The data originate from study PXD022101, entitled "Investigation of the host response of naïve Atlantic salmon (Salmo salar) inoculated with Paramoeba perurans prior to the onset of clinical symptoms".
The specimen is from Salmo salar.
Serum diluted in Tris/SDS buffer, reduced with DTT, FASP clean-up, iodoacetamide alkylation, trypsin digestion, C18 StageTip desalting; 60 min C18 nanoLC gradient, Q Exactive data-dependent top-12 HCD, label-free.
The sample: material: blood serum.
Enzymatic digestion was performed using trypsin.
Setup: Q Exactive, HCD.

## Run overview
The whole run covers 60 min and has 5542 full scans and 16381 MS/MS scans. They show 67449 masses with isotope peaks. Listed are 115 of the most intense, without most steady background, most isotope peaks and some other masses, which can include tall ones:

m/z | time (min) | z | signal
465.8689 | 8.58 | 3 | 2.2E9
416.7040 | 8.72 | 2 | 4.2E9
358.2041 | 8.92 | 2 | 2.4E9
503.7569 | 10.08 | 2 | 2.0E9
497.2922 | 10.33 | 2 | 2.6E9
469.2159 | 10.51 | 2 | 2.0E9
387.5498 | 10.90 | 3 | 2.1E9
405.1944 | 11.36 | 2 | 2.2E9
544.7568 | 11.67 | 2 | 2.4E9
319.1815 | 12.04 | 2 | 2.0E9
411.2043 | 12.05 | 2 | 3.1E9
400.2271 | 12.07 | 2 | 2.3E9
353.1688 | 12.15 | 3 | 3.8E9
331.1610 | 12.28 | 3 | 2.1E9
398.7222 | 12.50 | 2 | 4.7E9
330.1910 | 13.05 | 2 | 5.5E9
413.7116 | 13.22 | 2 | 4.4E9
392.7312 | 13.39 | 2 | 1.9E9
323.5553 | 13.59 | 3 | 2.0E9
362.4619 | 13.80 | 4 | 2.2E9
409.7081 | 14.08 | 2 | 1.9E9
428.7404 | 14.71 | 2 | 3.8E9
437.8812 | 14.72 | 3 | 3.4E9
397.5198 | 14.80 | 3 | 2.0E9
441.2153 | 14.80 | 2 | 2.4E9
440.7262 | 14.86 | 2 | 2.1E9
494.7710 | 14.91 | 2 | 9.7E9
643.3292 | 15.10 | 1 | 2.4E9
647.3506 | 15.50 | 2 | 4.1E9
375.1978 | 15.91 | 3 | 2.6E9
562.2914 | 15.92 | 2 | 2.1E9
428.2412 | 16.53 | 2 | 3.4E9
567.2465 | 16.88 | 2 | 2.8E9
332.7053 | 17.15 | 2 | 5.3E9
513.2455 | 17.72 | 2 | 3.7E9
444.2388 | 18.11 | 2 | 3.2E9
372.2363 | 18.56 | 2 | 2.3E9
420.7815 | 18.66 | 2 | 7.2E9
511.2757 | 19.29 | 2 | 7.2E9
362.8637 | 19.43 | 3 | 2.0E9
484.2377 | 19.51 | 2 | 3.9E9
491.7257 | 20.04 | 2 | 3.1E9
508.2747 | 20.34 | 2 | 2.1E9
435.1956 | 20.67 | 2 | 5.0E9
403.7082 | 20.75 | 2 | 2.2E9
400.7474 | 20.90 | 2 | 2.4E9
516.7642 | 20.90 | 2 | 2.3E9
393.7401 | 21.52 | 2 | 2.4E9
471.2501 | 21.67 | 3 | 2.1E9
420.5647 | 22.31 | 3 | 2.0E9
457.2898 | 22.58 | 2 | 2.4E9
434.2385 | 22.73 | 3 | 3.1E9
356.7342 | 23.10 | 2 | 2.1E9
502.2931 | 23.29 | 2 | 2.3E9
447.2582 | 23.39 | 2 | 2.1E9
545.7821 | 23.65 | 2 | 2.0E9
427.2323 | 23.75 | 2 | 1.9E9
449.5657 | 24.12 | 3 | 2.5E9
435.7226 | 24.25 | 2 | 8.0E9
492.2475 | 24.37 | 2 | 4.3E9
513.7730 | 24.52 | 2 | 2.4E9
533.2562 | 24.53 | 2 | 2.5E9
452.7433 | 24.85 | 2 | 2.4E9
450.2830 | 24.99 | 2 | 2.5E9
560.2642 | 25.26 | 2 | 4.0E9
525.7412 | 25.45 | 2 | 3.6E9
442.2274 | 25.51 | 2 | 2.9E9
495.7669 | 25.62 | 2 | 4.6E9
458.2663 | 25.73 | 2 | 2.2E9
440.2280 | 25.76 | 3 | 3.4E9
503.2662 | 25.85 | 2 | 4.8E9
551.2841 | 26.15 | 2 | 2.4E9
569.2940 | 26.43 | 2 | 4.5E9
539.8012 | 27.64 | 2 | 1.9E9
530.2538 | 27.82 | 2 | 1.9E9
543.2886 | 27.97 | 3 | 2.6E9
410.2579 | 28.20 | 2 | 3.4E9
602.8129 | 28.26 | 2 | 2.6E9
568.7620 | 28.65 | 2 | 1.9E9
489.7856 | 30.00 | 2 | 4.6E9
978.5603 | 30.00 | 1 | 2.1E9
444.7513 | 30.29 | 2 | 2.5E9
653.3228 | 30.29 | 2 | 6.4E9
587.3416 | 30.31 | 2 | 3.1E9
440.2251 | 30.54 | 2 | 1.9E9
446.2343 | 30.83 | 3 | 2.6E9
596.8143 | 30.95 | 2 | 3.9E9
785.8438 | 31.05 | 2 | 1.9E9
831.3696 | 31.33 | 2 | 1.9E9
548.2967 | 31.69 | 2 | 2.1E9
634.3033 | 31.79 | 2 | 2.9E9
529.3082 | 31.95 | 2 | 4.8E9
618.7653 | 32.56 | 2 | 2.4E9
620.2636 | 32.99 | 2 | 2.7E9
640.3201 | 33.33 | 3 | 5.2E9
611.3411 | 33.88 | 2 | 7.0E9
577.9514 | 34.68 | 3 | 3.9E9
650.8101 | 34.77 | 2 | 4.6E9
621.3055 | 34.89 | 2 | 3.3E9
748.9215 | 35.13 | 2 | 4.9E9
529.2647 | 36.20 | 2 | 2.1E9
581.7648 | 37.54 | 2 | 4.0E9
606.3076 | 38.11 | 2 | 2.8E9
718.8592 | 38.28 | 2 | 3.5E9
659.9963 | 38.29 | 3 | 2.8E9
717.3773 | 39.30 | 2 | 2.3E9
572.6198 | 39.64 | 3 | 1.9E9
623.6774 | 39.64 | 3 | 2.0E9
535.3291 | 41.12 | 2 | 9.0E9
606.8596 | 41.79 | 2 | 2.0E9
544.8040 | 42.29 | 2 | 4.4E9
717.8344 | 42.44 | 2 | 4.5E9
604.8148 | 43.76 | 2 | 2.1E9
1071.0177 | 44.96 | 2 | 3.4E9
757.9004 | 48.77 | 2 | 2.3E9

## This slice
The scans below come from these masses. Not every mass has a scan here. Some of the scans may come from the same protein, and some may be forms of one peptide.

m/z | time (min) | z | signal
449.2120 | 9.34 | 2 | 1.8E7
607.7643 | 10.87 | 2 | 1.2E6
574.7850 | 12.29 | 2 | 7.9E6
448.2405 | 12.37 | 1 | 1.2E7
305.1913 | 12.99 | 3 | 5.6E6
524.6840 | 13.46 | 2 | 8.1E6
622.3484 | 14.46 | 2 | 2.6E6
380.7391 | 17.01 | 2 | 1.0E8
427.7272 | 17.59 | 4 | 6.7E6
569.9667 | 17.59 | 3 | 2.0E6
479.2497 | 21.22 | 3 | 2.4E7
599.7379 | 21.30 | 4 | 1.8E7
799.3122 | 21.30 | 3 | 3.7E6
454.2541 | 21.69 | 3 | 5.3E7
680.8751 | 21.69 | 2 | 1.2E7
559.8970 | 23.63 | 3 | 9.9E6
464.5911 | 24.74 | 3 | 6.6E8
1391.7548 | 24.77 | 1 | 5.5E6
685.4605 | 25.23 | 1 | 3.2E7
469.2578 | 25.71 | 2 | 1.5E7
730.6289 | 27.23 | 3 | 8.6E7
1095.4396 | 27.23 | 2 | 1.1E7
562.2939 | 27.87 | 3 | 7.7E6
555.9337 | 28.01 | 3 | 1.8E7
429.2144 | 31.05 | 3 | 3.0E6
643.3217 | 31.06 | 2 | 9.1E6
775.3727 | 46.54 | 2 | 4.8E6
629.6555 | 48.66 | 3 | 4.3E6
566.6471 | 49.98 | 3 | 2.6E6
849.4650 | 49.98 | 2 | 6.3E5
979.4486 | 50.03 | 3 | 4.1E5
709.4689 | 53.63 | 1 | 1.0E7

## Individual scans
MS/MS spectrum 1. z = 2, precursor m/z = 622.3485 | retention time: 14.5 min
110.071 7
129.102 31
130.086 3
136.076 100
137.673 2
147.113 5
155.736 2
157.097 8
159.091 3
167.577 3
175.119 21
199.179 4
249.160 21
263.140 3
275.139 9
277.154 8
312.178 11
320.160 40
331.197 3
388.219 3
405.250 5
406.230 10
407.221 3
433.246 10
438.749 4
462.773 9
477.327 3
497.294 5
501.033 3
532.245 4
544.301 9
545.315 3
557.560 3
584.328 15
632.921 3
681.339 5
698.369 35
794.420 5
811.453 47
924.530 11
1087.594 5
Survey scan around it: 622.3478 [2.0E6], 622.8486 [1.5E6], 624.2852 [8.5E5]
Candidates, best first:
1. GVYILNSK(cam)HR | 75%
Protein: Complement C3 (LOC106595495, A0A1S3QRL5), if the peptide is right
Annotation: 110.071 immonium H, 129.102 a2, 136.076 immonium Y, 157.097 b2, 175.119 y1, 249.160 YI-28 internal, 263.140 VY internal, 277.154 YI internal, 312.178 y2, 320.160 b3, 405.250 a4, 406.230 y6^2, 433.246 b4, 462.773 y7^2, 497.294 y3, 544.301 y8^2, 584.328 y4, 681.339 y5-17, 698.369 y5, 794.420 y6-17, 811.453 y6, 924.530 y7, 1087.594 y8

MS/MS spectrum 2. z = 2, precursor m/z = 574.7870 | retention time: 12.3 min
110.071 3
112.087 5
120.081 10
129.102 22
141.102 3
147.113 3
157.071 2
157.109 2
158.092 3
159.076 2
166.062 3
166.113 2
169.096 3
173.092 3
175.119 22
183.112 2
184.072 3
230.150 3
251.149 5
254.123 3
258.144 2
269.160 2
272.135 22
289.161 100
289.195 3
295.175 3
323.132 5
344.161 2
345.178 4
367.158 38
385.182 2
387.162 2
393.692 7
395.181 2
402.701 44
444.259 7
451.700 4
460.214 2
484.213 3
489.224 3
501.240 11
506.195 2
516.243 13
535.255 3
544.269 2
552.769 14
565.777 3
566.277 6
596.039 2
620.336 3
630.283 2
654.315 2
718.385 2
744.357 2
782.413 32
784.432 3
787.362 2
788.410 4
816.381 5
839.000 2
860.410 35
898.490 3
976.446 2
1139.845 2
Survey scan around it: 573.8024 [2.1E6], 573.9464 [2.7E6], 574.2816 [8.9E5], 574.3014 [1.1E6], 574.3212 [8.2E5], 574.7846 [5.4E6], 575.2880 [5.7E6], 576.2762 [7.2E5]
Candidates, best first:
1. TKDPAIPDNR plus a sodium ion in place of a proton (+21.982 Da), site not determined | 90%
Protein: Complement C3 (LOC106595495, A0A1S3QRL5)
Annotation: 112.087 immonium R-17, 141.102 PA-28 internal, 157.109 y1-18, 158.092 y1-17, 169.096 PA internal, 175.119 y1, 230.150 b2, 272.135 y2-17, 289.161 y2, 367.158 b3, 387.162 y3-17, 451.700 y8-17^2, 460.214 y8^2, 484.213 y4-17, 501.240 y4, 565.777 p-18^2, 566.277 p-17^2, 782.413 y7, 860.410 b8

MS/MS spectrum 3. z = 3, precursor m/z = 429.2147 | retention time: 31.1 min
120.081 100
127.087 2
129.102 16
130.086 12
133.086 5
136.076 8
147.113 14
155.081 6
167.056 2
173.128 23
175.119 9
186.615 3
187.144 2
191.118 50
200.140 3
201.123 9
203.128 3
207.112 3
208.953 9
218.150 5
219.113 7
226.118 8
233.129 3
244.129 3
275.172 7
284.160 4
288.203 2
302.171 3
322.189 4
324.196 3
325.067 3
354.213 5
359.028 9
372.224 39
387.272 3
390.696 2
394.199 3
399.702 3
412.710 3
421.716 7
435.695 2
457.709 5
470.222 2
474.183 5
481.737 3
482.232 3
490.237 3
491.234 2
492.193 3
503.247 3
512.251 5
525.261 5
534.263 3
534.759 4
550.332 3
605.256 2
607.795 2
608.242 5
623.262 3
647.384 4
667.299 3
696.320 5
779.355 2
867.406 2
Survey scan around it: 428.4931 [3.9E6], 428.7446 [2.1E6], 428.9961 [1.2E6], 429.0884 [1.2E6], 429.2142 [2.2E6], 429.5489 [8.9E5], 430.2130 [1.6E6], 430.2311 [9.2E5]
Candidates, best first:
1. AFSLTVTGDPGAK and a sodium ion in place of a proton (+21.982 Da), position not fixed by the fragments | 90%
Protein: Complement C3 (LOC106595495, A0A1S3QRL5)
Annotation: 120.081 immonium F, 127.087 PG-28 internal, 129.102 y1-18, 130.086 y1-17, 147.113 y1, 155.081 PG internal, 186.615 y4^2, 191.118 a2, 200.140 y2-18, 201.123 y2-17, 218.150 y2, 219.113 b2, 226.118 PGA internal, 275.172 y3, 284.160 SLT-18 internal, 302.171 SLT internal, 354.213 y4-18, 372.224 y4, 525.261 y11-18^2, 534.263 y11^2, 667.299 y7, 867.406 y9

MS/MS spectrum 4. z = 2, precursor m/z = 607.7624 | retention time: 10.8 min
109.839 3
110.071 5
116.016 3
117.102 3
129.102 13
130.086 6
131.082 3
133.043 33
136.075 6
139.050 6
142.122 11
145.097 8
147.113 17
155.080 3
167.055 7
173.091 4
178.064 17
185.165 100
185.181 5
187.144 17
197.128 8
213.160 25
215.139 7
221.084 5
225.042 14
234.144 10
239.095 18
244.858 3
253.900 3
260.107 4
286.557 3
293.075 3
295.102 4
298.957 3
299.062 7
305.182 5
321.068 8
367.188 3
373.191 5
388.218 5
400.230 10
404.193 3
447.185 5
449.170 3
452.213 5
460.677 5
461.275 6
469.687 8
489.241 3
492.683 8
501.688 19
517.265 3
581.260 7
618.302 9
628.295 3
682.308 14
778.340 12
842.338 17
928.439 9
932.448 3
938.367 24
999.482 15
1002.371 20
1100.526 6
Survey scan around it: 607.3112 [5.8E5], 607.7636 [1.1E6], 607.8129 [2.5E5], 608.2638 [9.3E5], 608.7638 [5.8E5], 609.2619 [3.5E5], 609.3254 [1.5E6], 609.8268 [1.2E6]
Candidates, best first:
1. LVC(cam)C(cam)TEM(ox)ASK | 99%
Protein: Complement C3 (LOC106595495, A0A1S3QRL5)
Annotation: 129.102 y1-18, 130.086 y1-17, 133.043 immonium C(cam), 147.113 y1, 185.165 a2, 213.160 b2, 234.144 y2, 260.107 VC(cam) internal, 293.075 C(cam)C(cam)-28 internal, 305.182 y3, 321.068 C(cam)C(cam) internal, 373.191 b3, 388.218 y4-64, 449.170 TEM(ox)A internal, 452.213 y4, 469.687 y8-64^2, 492.683 y8-18^2, 501.688 y8^2, 517.265 y5-64, 581.260 y5, 682.308 y6, 778.340 y7-64, 842.338 y7, 938.367 y8-64, 1002.371 y8

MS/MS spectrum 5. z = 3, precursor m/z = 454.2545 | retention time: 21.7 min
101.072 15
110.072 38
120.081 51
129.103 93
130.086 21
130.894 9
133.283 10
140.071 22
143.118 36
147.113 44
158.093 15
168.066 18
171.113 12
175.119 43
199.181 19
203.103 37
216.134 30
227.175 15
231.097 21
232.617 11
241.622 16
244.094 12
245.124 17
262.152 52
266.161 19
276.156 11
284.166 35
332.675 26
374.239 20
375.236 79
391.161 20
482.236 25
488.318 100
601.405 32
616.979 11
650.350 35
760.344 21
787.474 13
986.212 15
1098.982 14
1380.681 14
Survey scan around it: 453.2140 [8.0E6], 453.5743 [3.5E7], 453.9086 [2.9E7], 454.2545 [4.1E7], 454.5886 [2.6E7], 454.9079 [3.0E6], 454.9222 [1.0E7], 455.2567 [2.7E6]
Candidates, best first:
1. TESKQDALLLSR | 99%
Protein: Complement C3 (LOC106595495, A0A1S3QRL5)
Annotation: 101.072 immonium Q, 158.093 y1-17, 175.119 y1, 203.103 a2, 231.097 b2, 245.124 y2-17, 262.152 y2, 375.236 y3, 488.318 y4, 601.405 y5, 760.344 b7, 787.474 y7

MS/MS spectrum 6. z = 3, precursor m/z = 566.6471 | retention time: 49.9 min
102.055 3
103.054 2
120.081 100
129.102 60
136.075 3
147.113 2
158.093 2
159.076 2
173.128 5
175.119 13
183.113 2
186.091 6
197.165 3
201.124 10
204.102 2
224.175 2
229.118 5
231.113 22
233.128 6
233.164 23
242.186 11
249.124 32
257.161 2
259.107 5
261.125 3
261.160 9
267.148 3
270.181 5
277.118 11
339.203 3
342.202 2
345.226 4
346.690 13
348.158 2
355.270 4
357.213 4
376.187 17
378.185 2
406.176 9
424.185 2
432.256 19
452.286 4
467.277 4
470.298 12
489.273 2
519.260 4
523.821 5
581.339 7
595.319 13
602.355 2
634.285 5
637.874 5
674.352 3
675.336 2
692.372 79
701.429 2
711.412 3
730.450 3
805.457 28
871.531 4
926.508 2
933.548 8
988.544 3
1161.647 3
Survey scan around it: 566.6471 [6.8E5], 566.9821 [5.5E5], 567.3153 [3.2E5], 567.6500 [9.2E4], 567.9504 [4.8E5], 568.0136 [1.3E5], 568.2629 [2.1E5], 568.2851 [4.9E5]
Candidates, best first:
1. EFFIDLKLPYSAVR | 99%
Protein: Complement C3 (LOC106595495, A0A1S3QRL5)
Annotation: 102.055 a1, 120.081 immonium F, 136.075 immonium Y, 158.093 y1-17, 159.076 SA internal, 175.119 y1, 201.124 ID-28 internal, 229.118 ID internal, 233.128 PY-28 internal, 233.164 FI-28 internal, 242.186 LK internal, 249.124 a2, 257.161 y2-17, 259.107 b2-18, 261.125 PY internal, 261.160 FI internal, 277.118 b2, 342.202 IDL internal, 345.226 y3, 346.690 y6^2, 348.158 PYS internal, 355.270 LKL internal, 357.213 DLK internal, 376.187 FID internal, 406.176 b3-18, 424.185 b3, 432.256 y4, 467.277 y8^2, 470.298 IDLK internal, 489.273 FIDL internal, 519.260 b4-18, 523.821 y9^2, 581.339 y10^2, 595.319 y5, 634.285 b5-18, 637.874 y11^2, 692.372 y6, 711.412 y12^2, 805.457 y7, 933.548 y8, 988.544 b8-18

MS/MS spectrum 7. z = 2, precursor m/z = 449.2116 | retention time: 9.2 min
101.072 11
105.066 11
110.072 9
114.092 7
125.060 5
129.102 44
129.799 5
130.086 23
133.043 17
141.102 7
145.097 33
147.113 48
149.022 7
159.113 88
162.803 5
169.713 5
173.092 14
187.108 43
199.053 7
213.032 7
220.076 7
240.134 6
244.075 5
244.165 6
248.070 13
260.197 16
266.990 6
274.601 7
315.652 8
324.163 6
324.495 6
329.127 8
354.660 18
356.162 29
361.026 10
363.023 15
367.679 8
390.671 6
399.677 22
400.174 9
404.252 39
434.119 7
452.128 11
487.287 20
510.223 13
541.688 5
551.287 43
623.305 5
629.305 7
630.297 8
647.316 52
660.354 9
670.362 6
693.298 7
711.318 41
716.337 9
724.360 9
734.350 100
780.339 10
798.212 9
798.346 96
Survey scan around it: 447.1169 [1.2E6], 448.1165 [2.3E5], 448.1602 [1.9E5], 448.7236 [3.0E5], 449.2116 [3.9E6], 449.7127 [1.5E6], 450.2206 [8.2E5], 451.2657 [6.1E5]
Candidates, best first:
1. VSC(cam)M(ox)GSLK | 99%
Protein: Complement C3 (LOC106595495, A0A1S3QRL5)
Annotation: 129.102 y1-18, 130.086 y1-17, 133.043 immonium C(cam), 147.113 y1, 159.113 a2, 187.108 b2, 220.076 SC(cam)-28 internal, 248.070 SC(cam) internal, 260.197 y2, 324.163 y6-64^2, 329.127 b3-18, 356.162 y6^2, 367.679 y7-64^2, 390.671 y7-18^2, 399.677 y7^2, 404.252 y4, 452.128 SC(cam)M(ox)G internal, 487.287 y5-64, 551.287 y5, 647.316 y6-64, 711.318 y6, 734.350 y7-64, 780.339 y7-18, 798.346 y7

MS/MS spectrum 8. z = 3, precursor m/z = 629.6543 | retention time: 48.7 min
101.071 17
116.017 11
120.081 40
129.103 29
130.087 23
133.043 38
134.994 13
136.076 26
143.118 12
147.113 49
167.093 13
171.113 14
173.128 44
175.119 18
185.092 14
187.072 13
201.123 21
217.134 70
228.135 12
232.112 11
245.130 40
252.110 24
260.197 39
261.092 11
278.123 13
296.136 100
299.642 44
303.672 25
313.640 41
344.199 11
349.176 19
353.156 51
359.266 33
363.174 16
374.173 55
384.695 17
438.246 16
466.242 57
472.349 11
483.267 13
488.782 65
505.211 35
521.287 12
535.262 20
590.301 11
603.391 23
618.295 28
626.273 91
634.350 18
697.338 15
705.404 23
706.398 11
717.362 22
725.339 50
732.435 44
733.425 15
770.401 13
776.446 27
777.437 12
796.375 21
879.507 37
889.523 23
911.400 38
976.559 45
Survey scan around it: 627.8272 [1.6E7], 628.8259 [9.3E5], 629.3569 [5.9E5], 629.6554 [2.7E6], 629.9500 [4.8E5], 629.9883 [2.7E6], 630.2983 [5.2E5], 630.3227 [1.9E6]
Candidates, best first:
1. (cam)-THGIC(cam)VADPFEMIVLK | 40%
2. TH(cam)GIC(cam)VADPFEMIVLK | 35%
Protein: Complement C3 (LOC106595495, A0A1S3QRL5), if the peptide is right
Annotation, taking the likeliest candidate: 120.081 immonium F, 129.103 y1-18, 130.087 y1-17, 133.043 immonium C(cam), 143.118 GI-28 internal, 147.113 y1, 171.113 GI internal, 187.072 AD internal, 217.134 PF-28 internal, 245.130 PF internal, 260.197 y2, 261.092 EM internal, 278.123 b2-18, 296.136 b2, 313.640 b5^2, 344.199 MIV internal, 353.156 b3, 359.266 y3, 363.174 b6^2, 374.173 PFE internal, 438.246 a4, 466.242 b4, 472.349 y4, 488.782 y8^2, 505.211 PFEM internal, 603.391 y5, 618.295 PFEMI internal, 626.273 b5, 717.362 PFEMIV internal, 725.339 b6, 732.435 y6, 796.375 b7, 879.507 y7, 911.400 b8, 976.559 y8

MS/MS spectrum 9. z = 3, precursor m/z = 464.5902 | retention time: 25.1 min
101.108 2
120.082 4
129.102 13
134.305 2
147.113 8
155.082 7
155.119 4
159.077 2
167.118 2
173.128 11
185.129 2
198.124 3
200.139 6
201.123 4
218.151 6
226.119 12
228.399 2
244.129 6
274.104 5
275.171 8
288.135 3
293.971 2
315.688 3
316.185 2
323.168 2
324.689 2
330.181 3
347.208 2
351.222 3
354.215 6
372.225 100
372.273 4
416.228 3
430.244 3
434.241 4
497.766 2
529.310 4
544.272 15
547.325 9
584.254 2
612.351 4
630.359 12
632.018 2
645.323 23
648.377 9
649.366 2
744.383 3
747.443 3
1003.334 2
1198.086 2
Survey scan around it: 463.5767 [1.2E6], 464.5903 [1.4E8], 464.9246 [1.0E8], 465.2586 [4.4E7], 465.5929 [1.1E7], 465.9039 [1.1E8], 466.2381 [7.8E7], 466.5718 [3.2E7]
Compared with scan 3, this peptide measures about 106.13 Da heavier. Shared peaks include scan 3's y1, y2, y3 and y4.
Candidates, best first:
1. KAFSLTVTGDPGAK | 99%
Protein: Complement C3 (LOC106595495, A0A1S3QRL5)
Annotation: 101.108 a1, 120.082 immonium F, 129.102 y1-18, 147.113 y1, 155.082 PG internal, 159.077 TG internal, 200.139 b2, 201.123 y2-17, 218.151 y2, 226.119 PGA internal, 244.129 y5^2, 274.104 TGD internal, 275.171 y3, 315.688 b6-18^2, 323.168 y7^2, 324.689 b6^2, 330.181 b3-17, 347.208 b3, 354.215 y4-18, 372.225 y4, 416.228 b4-18, 434.241 b4, 529.310 b5-18, 544.272 y6, 547.325 b5, 630.359 b6-18, 645.323 y7, 648.377 b6, 744.383 y8, 747.443 b7

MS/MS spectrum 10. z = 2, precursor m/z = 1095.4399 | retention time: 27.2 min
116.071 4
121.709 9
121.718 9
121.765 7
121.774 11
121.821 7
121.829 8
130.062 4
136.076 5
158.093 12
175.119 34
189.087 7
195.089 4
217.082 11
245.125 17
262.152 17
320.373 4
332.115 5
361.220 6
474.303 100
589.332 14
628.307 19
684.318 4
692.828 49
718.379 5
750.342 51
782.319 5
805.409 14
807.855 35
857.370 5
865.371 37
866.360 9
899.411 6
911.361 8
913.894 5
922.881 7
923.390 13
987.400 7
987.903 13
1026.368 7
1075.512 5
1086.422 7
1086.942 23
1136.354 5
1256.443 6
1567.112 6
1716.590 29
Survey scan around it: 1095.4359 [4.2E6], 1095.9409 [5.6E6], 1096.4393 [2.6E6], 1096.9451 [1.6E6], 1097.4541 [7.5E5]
Candidates, best first:
1. SEEDDDDEYMRSEDIVSR | 99%
Protein: Complement C3 (LOC106595495, A0A1S3QRL5)
Annotation: 136.076 immonium Y, 158.093 y1-17, 175.119 y1, 189.087 a2, 217.082 b2, 245.125 y2-17, 262.152 y2, 361.220 y3, 474.303 y4, 589.332 y5, 628.307 y10^2, 684.318 y11-17^2, 692.828 y11^2, 718.379 y6, 750.342 y12^2, 805.409 y7, 807.855 y13^2, 865.371 y14^2, 913.894 y15-18^2, 922.881 y15^2, 923.390 y15^2 M+1, 987.400 y16^2, 987.903 y16^2 M+1, 1075.512 y9-17, 1086.422 p-18^2, 1086.942 p-17^2, 1716.590 b14

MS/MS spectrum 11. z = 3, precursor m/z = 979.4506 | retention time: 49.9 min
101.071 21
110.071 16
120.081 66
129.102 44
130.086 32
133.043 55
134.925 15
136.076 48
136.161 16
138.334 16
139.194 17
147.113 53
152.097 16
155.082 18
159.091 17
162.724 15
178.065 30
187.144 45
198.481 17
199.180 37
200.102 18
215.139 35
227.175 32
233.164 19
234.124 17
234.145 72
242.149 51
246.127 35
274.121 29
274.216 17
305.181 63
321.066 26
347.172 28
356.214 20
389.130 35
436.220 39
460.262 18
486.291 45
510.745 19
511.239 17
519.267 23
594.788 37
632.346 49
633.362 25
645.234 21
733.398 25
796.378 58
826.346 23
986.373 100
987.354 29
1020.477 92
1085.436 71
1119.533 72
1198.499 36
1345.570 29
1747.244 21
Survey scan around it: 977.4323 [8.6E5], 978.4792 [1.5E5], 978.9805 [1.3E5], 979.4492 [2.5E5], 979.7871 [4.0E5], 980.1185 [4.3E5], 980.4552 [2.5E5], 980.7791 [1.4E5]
Against scan 4, this peptide measures about 1721.82 Da heavier. The peaks in common include that scan's y1, y2 and y3.
Candidates, best first:
1. RAQYITDGDVC(cam)IQAFLVC(cam)C(cam)TEMASK | 99%
Protein: Complement C3 (LOC106595495, A0A1S3QRL5)
Annotation: 101.071 immonium Q, 120.081 immonium F, 129.102 y1-18, 130.086 y1-17, 133.043 immonium C(cam), 136.076 immonium Y, 147.113 y1, 187.144 IT-28 internal, 200.102 AQ internal, 215.139 IT internal, 234.145 y2, 242.149 IQ internal, 246.127 C(cam)I-28 internal, 274.121 C(cam)I internal, 305.181 y3, 321.066 C(cam)C(cam) internal, 347.172 QAF internal, 389.130 TDGD internal, 436.220 y4, 510.745 b9^2, 519.267 b4, 632.346 b5, 733.398 b6, 796.378 b14^2, 826.346 y7, 986.373 y8, 1020.477 b9, 1085.436 y9, 1119.533 b10, 1345.570 y11

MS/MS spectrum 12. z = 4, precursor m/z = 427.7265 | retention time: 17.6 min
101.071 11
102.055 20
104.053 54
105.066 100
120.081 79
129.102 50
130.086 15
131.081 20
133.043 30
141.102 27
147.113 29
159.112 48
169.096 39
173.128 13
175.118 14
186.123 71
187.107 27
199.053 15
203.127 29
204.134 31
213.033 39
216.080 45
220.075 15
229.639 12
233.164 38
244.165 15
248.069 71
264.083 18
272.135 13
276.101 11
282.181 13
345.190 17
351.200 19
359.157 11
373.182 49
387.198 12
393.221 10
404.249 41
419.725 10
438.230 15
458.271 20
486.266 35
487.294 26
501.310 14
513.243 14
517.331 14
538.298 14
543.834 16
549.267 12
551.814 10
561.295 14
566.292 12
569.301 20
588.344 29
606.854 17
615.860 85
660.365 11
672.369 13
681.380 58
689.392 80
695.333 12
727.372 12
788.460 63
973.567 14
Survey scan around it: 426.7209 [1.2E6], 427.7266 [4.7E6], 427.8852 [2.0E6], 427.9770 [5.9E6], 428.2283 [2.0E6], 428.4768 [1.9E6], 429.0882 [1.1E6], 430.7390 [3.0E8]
Candidates, best first:
1. VSC(cam)MGSLK(cam)VTSTRPK | 90%
Protein: Complement C3 (LOC106595495, A0A1S3QRL5)
Annotation: 104.053 immonium M, 129.102 y1-18, 130.086 y1-17, 133.043 immonium C(cam), 147.113 y1, 159.112 a2, 169.096 b2-18, 187.107 b2, 244.165 y2, 276.101 MGS internal, 345.190 STR internal, 487.294 y8^2, 501.310 y4, 543.834 y9^2, 588.344 y5, 606.854 y11-18^2, 615.860 y11^2, 672.369 y6-17, 681.380 y12^2, 689.392 y6, 788.460 y7, 973.567 y8

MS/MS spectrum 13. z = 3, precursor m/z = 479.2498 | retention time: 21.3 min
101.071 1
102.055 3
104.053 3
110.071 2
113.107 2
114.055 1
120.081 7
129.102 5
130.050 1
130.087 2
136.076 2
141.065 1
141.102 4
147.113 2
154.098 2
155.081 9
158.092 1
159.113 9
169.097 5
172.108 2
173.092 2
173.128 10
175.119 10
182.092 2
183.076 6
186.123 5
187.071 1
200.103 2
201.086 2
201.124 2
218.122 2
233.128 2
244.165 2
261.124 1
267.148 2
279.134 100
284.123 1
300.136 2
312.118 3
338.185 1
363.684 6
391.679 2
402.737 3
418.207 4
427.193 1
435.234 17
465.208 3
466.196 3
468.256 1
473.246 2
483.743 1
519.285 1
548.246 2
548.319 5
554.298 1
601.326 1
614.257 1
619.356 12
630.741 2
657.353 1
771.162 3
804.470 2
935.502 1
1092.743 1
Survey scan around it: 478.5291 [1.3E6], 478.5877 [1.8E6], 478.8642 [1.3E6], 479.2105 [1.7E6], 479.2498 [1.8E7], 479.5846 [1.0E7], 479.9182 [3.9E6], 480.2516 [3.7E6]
Candidates, best first:
1. QAEATMK(cam)ALPYR | 90%
Protein: Complement C3 (LOC106595495, A0A1S3QRL5)
Annotation: 101.071 a1, 102.055 immonium E, 104.053 immonium M, 136.076 immonium Y, 158.092 y1-17, 172.108 a2, 175.119 y1, 182.092 b2-18, 183.076 b2-17, 200.103 b2, 218.122 y3^2, 312.118 b3-17, 338.185 y2, 402.737 y6^2, 418.207 y3-17, 435.234 y3, 468.256 y7^2, 473.246 p-18^3, 548.319 y4, 554.298 y9^2, 614.257 b6-18, 619.356 y5, 804.470 y6, 935.502 y7

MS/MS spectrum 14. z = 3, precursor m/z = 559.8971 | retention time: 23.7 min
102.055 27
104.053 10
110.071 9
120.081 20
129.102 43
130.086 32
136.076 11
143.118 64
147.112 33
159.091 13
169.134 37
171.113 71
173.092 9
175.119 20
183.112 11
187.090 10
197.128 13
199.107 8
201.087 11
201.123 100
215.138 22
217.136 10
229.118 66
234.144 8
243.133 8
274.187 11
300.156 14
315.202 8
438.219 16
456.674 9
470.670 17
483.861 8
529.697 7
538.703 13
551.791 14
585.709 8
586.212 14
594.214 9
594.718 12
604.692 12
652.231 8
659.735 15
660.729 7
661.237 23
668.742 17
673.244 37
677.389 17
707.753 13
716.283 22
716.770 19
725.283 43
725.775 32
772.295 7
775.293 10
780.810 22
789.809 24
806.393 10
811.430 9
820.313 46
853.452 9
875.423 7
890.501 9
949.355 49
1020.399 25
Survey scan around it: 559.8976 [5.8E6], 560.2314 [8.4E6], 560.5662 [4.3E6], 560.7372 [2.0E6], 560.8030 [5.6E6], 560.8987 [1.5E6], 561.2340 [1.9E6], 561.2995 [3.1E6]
Candidates, best first:
1. VELMENGEVC(cam)SSASK, carrying a calcium ion in place of two protons (+37.947 Da) at an undetermined site | 40%
Protein: Complement C3 (LOC106595495, A0A1S3QRL5), if the peptide is right
Annotation: 102.055 immonium E, 104.053 immonium M, 129.102 y1-18, 130.086 y1-17, 147.112 y1, 201.123 a2, 229.118 b2, 234.144 y2, 483.861 y13^3, 529.697 y10-18^2, 538.703 y10^2, 594.214 y11-18^2, 594.718 y11-17^2, 659.735 y12-18^2, 668.742 y12^2, 716.283 y13-18^2, 716.770 y13-17^2, 725.283 y13^2, 780.810 y14-18^2, 789.809 y14^2

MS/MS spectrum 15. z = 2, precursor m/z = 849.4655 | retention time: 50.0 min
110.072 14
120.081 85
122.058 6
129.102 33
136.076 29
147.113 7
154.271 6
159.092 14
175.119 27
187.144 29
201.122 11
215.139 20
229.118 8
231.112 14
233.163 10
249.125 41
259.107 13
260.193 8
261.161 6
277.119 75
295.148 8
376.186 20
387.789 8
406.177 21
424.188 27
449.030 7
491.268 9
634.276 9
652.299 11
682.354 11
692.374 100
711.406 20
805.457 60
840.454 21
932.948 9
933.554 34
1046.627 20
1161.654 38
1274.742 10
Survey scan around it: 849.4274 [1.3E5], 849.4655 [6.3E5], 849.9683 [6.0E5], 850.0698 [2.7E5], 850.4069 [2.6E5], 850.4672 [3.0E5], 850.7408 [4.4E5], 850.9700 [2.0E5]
Same neutral mass as scan 6, in a different charge state and at about the same time. Recurring here: that scan's b2, b3, y1, y6, y7, y8 and y12^2.
Candidates, best first:
1. EFFIDLKLPYSAVR | 99%
Protein: Complement C3 (LOC106595495, A0A1S3QRL5)
Annotation: 120.081 immonium F, 136.076 immonium Y, 175.119 y1, 201.122 ID-28 internal, 229.118 ID internal, 233.163 FI-28 internal, 249.125 a2, 259.107 b2-18, 261.161 FI internal, 277.119 b2, 376.186 FID internal, 406.177 b3-18, 424.188 b3, 652.299 b5, 692.374 y6, 711.406 y12^2, 805.457 y7, 933.554 y8, 1161.654 y10, 1274.742 y11

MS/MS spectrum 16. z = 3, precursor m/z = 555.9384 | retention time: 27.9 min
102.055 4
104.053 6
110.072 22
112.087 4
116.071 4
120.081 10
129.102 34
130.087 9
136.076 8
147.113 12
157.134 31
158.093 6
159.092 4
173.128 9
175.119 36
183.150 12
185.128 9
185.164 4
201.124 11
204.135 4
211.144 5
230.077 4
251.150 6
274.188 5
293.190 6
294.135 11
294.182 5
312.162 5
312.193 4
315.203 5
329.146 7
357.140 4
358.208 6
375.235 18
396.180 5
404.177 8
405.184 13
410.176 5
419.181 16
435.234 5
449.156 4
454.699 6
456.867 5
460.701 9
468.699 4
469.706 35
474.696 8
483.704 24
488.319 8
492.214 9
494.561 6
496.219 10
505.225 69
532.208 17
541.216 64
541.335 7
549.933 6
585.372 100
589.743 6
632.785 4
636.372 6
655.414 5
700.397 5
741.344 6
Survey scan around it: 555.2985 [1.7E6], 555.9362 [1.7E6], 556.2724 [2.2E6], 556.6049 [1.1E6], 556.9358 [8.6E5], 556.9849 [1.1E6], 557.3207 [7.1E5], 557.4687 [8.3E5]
Candidates, best first: unidentified

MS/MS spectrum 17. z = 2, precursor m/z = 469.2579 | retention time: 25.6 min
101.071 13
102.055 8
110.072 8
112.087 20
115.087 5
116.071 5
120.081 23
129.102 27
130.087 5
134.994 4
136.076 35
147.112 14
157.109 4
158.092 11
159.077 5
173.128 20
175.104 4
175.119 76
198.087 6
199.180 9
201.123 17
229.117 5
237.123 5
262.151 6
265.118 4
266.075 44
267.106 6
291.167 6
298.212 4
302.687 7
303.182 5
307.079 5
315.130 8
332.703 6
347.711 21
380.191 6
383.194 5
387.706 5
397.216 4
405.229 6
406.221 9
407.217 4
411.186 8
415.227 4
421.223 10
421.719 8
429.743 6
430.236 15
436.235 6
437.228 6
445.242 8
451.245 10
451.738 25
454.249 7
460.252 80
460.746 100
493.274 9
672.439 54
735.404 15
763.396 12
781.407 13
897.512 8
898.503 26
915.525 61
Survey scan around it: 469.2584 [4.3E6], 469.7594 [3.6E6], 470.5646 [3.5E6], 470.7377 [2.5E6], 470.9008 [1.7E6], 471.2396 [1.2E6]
Candidates, best first:
1. QDALLLSR with a sodium ion in place of a proton (+21.982 Da) (unlocalised) | 85%
Protein: Complement C3 (LOC106595495, A0A1S3QRL5)
Annotation: 101.071 a1, 112.087 immonium R-17, 157.109 y1-18, 158.092 y1-17, 173.128 LS-28 internal, 175.119 y1, 201.123 LS internal, 262.151 y2, 266.075 b2, 298.212 ALL internal, 405.229 y7^2, 460.252 p-18^2, 460.746 p-17^2, 672.439 y6, 735.404 a7, 763.396 b7

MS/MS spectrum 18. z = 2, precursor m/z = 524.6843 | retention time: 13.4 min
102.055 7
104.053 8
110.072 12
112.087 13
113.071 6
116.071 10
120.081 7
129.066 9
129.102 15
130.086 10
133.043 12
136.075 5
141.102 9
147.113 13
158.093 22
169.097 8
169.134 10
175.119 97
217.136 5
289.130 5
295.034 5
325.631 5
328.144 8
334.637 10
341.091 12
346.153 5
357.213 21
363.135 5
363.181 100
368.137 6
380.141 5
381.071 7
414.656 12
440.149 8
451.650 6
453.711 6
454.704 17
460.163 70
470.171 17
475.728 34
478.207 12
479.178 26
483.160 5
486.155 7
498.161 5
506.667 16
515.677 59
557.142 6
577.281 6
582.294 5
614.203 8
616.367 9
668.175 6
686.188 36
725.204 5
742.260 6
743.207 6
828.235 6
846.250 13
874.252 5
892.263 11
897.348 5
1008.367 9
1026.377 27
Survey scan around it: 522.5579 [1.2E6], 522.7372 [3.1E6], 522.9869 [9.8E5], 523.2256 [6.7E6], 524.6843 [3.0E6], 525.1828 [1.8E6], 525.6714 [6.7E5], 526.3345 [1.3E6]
Candidates, best first:
1. EC(cam)C(cam)VDGMR, carrying a sodium ion in place of a proton (+21.982 Da) at an undetermined site | 90%
Protein: Complement C3 (LOC106595495, A0A1S3QRL5)
Annotation: 104.053 immonium M, 112.087 immonium R-17, 133.043 immonium C(cam), 158.093 y1-17, 175.119 y1, 289.130 y2-17, 346.153 y3-17, 363.181 y3, 478.207 y4, 515.677 p-18^2, 577.281 y5, 668.175 b5-18, 686.188 b5, 725.204 b6-18, 743.207 b6, 846.250 a7, 874.252 b7, 897.348 y7

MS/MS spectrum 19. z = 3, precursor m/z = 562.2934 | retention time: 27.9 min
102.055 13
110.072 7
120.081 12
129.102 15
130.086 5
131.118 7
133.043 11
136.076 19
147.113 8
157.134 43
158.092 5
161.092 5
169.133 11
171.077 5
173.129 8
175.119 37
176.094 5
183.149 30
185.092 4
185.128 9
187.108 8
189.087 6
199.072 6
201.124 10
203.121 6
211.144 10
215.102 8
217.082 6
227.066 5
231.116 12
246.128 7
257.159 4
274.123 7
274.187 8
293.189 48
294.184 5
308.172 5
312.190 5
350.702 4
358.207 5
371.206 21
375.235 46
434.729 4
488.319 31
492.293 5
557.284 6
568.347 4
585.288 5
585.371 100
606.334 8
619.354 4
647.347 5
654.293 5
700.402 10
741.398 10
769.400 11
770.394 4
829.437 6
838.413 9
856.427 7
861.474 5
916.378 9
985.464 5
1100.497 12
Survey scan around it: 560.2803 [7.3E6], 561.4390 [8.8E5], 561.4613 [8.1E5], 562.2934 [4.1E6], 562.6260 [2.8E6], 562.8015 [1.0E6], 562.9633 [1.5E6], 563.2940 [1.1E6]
Candidates, best first:
1. AILH(cam)NYSEDPITVR | 65%
2. (cam)-AILHNYSEDPITVR | 5%
Protein: Complement C3 (LOC106595495, A0A1S3QRL5), if the peptide is right
Annotation, taking the likeliest candidate: 102.055 immonium E, 110.072 immonium H, 136.076 immonium Y, 157.134 a2, 158.092 y1-17, 173.129 TV-28 internal, 175.119 y1, 183.149 PI-28 internal, 185.128 b2, 189.087 SE-28 internal, 199.072 SE-18 internal, 201.124 TV internal, 211.144 PI internal, 217.082 SE internal, 257.159 y2-17, 274.187 y2, 293.189 y5^2, 308.172 LH(cam) internal, 312.190 PIT internal, 350.702 y6^2, 358.207 y3-17, 375.235 y3, 488.319 y4, 492.293 b4, 568.347 y5-17, 585.371 y5, 606.334 b5, 700.402 y6, 741.398 a6, 769.400 b6, 829.437 y7, 838.413 b7-18, 856.427 b7, 985.464 b8, 1100.497 b9

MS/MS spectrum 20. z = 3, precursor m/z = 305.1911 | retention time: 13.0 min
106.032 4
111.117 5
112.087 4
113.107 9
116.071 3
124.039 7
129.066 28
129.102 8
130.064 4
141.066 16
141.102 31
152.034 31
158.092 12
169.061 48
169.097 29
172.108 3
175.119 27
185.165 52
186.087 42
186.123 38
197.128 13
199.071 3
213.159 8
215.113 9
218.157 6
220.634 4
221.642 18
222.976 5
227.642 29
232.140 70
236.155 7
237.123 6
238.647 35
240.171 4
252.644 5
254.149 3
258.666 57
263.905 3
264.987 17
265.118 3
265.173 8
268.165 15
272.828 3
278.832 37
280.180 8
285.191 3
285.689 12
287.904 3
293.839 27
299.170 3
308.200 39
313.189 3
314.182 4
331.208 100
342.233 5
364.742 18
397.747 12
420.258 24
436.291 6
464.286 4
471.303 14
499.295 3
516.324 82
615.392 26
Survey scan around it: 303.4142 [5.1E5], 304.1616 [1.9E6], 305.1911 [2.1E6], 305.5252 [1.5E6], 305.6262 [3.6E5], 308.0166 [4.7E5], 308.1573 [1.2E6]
Candidates, best first:
1. GQLVK(cam)VGR | 90%
Protein: Complement C3 (LOC106595495, A0A1S3QRL5)
Annotation: 112.087 immonium R-17, 158.092 a2, 169.061 b2-17, 175.119 y1, 185.165 LV-28 internal, 186.087 b2, 213.159 LV internal, 215.113 y2-17, 232.140 y2, 258.666 y4^2, 285.191 VK(cam) internal, 299.170 b3, 308.200 y5^2, 314.182 y3-17, 331.208 y3, 364.742 y6^2, 420.258 y7-17^2, 499.295 y4-17, 516.324 y4, 615.392 y5

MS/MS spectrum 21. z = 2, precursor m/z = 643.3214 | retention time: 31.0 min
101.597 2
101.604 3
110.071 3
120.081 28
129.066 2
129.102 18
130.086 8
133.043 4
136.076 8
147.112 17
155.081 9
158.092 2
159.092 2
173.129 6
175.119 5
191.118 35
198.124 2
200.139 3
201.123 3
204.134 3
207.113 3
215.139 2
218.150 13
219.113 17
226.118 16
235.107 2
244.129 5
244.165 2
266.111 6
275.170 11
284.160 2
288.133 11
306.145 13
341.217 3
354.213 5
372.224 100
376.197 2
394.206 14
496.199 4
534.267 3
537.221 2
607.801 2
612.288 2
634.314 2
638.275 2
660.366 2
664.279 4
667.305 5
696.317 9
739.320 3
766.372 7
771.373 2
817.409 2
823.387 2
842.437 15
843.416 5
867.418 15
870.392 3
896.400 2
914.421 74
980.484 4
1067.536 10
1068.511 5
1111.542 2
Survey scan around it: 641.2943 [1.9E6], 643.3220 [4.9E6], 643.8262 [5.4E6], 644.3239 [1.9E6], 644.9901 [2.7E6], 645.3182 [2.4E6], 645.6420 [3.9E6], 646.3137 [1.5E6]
Same neutral mass as scan 3, in a different charge state and at about the same time. Recurring here: that scan's b2, y1, y2, y3, y4, y7, y9 and y11^2.
Candidates, best first:
1. AFSLTVTGDPGAK + a sodium ion in place of a proton (+21.982 Da) (site open) | 90%
Protein: Complement C3 (LOC106595495, A0A1S3QRL5)
Annotation: 120.081 immonium F, 129.066 GA internal, 129.102 y1-18, 130.086 y1-17, 147.112 y1, 155.081 PG internal, 191.118 a2, 200.139 y2-18, 201.123 y2-17, 207.113 FS-28 internal, 215.139 LT internal, 218.150 y2, 219.113 b2, 226.118 PGA internal, 235.107 FS internal, 275.170 y3, 288.133 b3-18, 306.145 b3, 354.213 y4-18, 372.224 y4, 534.267 y11^2, 607.801 y12^2, 634.314 p-18^2, 667.305 y7, 766.372 y8, 867.418 y9, 896.400 b9-18, 914.421 b9, 1067.536 y11, 1068.511 b11

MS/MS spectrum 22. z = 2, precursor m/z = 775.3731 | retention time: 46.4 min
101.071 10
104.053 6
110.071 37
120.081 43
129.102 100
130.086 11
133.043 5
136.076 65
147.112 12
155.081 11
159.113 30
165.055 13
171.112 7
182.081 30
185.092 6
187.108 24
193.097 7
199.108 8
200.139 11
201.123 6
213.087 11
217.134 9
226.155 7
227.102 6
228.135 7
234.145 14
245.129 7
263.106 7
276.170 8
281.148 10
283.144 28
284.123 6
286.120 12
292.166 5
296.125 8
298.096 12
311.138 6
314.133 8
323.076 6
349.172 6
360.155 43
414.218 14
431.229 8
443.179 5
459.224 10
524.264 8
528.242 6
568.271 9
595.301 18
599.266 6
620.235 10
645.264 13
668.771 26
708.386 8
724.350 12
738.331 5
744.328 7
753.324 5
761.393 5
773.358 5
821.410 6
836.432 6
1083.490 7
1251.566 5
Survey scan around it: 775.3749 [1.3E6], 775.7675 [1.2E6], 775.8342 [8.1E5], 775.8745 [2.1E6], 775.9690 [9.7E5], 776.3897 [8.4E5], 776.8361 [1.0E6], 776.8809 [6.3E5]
Candidates, best first:
1. YFKPGMPFDVSVY | 85%
Protein: Complement C3 (LOC106595495, A0A1S3QRL5)
Annotation: 104.053 immonium M, 120.081 immonium F, 136.076 immonium Y, 182.081 y1, 281.148 y2, 283.144 a2, 286.120 PGM internal, 311.138 b2, 360.155 PFD internal, 414.218 KPGM internal, 459.224 PFDV internal, 645.264 PGMPFD internal, 724.350 b6, 821.410 b7, 1083.490 b9, 1251.566 b11-18

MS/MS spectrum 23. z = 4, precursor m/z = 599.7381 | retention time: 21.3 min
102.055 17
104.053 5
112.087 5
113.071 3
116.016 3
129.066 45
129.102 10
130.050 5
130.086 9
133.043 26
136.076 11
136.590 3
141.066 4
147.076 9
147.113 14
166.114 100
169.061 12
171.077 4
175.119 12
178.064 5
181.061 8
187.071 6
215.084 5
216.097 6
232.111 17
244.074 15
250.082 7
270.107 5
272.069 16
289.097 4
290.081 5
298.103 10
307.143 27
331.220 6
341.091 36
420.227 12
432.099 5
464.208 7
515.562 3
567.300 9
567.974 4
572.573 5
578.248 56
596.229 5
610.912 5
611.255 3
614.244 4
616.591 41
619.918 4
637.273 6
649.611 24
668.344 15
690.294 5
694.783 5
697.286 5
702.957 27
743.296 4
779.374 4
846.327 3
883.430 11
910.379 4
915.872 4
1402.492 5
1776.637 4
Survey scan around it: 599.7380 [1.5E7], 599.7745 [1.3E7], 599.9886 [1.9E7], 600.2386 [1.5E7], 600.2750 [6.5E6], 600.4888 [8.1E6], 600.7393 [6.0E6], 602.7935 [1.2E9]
Candidates, best first:
1. EC(cam)C(cam)VDGMRDNTMGYTC(cam)DRR | 99%
Protein: Complement C3 (LOC106595495, A0A1S3QRL5)
Annotation: 102.055 a1, 104.053 immonium M, 112.087 immonium R-17, 133.043 immonium C(cam), 136.076 immonium Y, 166.114 y2^2, 175.119 y1, 216.097 NT internal, 272.069 b2-18, 290.081 b2, 331.220 y2, 432.099 b3-18, 464.208 y7^2, 515.562 y12^3, 578.248 y14^3, 616.591 y15^3, 637.273 y10^2, 649.611 y16^3, 690.294 y5-17, 694.783 y11^2, 702.957 y17^3, 910.379 y7-17, 915.872 y15-17^2

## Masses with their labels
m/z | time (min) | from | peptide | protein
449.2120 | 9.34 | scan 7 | VSC(cam)M(ox)GSLK | Complement C3 (A0A1S3QRL5)
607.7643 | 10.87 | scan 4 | LVC(cam)C(cam)TEM(ox)ASK | Complement C3 (A0A1S3QRL5)
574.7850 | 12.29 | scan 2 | TKDPAIPDNR + a sodium ion in place of a proton (+21.982 Da) (site open) | Complement C3 (A0A1S3QRL5)
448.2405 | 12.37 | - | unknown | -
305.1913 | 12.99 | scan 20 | GQLVK(cam)VGR | Complement C3 (A0A1S3QRL5)
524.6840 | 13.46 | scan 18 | EC(cam)C(cam)VDGMR with a sodium ion in place of a proton (+21.982 Da); the site is not settled | Complement C3 (A0A1S3QRL5)
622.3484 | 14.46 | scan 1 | GVYILNSK(cam)HR (uncertain) | Complement C3 (A0A1S3QRL5), if the peptide is right
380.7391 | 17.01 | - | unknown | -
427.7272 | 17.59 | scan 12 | VSC(cam)MGSLK(cam)VTSTRPK | Complement C3 (A0A1S3QRL5)
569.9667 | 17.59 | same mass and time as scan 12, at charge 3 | VSC(cam)MGSLK(cam)VTSTRPK | Complement C3 (A0A1S3QRL5)
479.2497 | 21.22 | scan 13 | QAEATMK(cam)ALPYR | Complement C3 (A0A1S3QRL5)
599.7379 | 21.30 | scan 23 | EC(cam)C(cam)VDGMRDNTMGYTC(cam)DRR | Complement C3 (A0A1S3QRL5)
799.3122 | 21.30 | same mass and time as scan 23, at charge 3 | EC(cam)C(cam)VDGMRDNTMGYTC(cam)DRR | Complement C3 (A0A1S3QRL5)
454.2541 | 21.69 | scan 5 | TESKQDALLLSR | Complement C3 (A0A1S3QRL5)
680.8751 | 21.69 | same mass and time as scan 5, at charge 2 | TESKQDALLLSR | Complement C3 (A0A1S3QRL5)
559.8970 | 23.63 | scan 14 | VELMENGEVC(cam)SSASK + a calcium ion in place of two protons (+37.947 Da) (site open) (only a guess) | Complement C3 (A0A1S3QRL5), if the peptide is right
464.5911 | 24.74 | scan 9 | KAFSLTVTGDPGAK | Complement C3 (A0A1S3QRL5)
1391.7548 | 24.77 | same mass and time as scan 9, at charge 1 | KAFSLTVTGDPGAK | Complement C3 (A0A1S3QRL5)
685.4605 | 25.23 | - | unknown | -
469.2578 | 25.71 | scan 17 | QDALLLSR + a sodium ion in place of a proton (+21.982 Da) (site open) | Complement C3 (A0A1S3QRL5)
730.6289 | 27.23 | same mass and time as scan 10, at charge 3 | SEEDDDDEYMRSEDIVSR | Complement C3 (A0A1S3QRL5)
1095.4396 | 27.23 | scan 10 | SEEDDDDEYMRSEDIVSR | Complement C3 (A0A1S3QRL5)
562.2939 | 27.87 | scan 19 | AILH(cam)NYSEDPITVR (uncertain) | Complement C3 (A0A1S3QRL5), if the peptide is right
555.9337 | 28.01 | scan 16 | unknown | -
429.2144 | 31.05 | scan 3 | AFSLTVTGDPGAK and a sodium ion in place of a proton (+21.982 Da), position not fixed by the fragments | Complement C3 (A0A1S3QRL5)
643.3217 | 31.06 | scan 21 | AFSLTVTGDPGAK plus a sodium ion in place of a proton (+21.982 Da), site not determined | Complement C3 (A0A1S3QRL5)
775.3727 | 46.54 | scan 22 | YFKPGMPFDVSVY | Complement C3 (A0A1S3QRL5)
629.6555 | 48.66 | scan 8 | (cam)-THGIC(cam)VADPFEMIVLK (only a guess) | Complement C3 (A0A1S3QRL5), if the peptide is right
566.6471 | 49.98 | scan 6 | EFFIDLKLPYSAVR | Complement C3 (A0A1S3QRL5)
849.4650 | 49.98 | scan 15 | EFFIDLKLPYSAVR | Complement C3 (A0A1S3QRL5)
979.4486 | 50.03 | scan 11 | RAQYITDGDVC(cam)IQAFLVC(cam)C(cam)TEMASK | Complement C3 (A0A1S3QRL5)
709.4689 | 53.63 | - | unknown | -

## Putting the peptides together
- Scans 2, 3, 4, 5, 6, 7, 9, 10, 11, 12, 13, 15, 17, 18, 20, 21, 22 and 23: 16 peptides of Complement C3 (LOC106595495, A0A1S3QRL5). These scans cover residues 376-388, 438-459, 505-512, 559-573, 580-593, 692-734, 736-765 and 833-846 of its 1664 residues. Scans 1, 8, 14 and 19 may belong here too.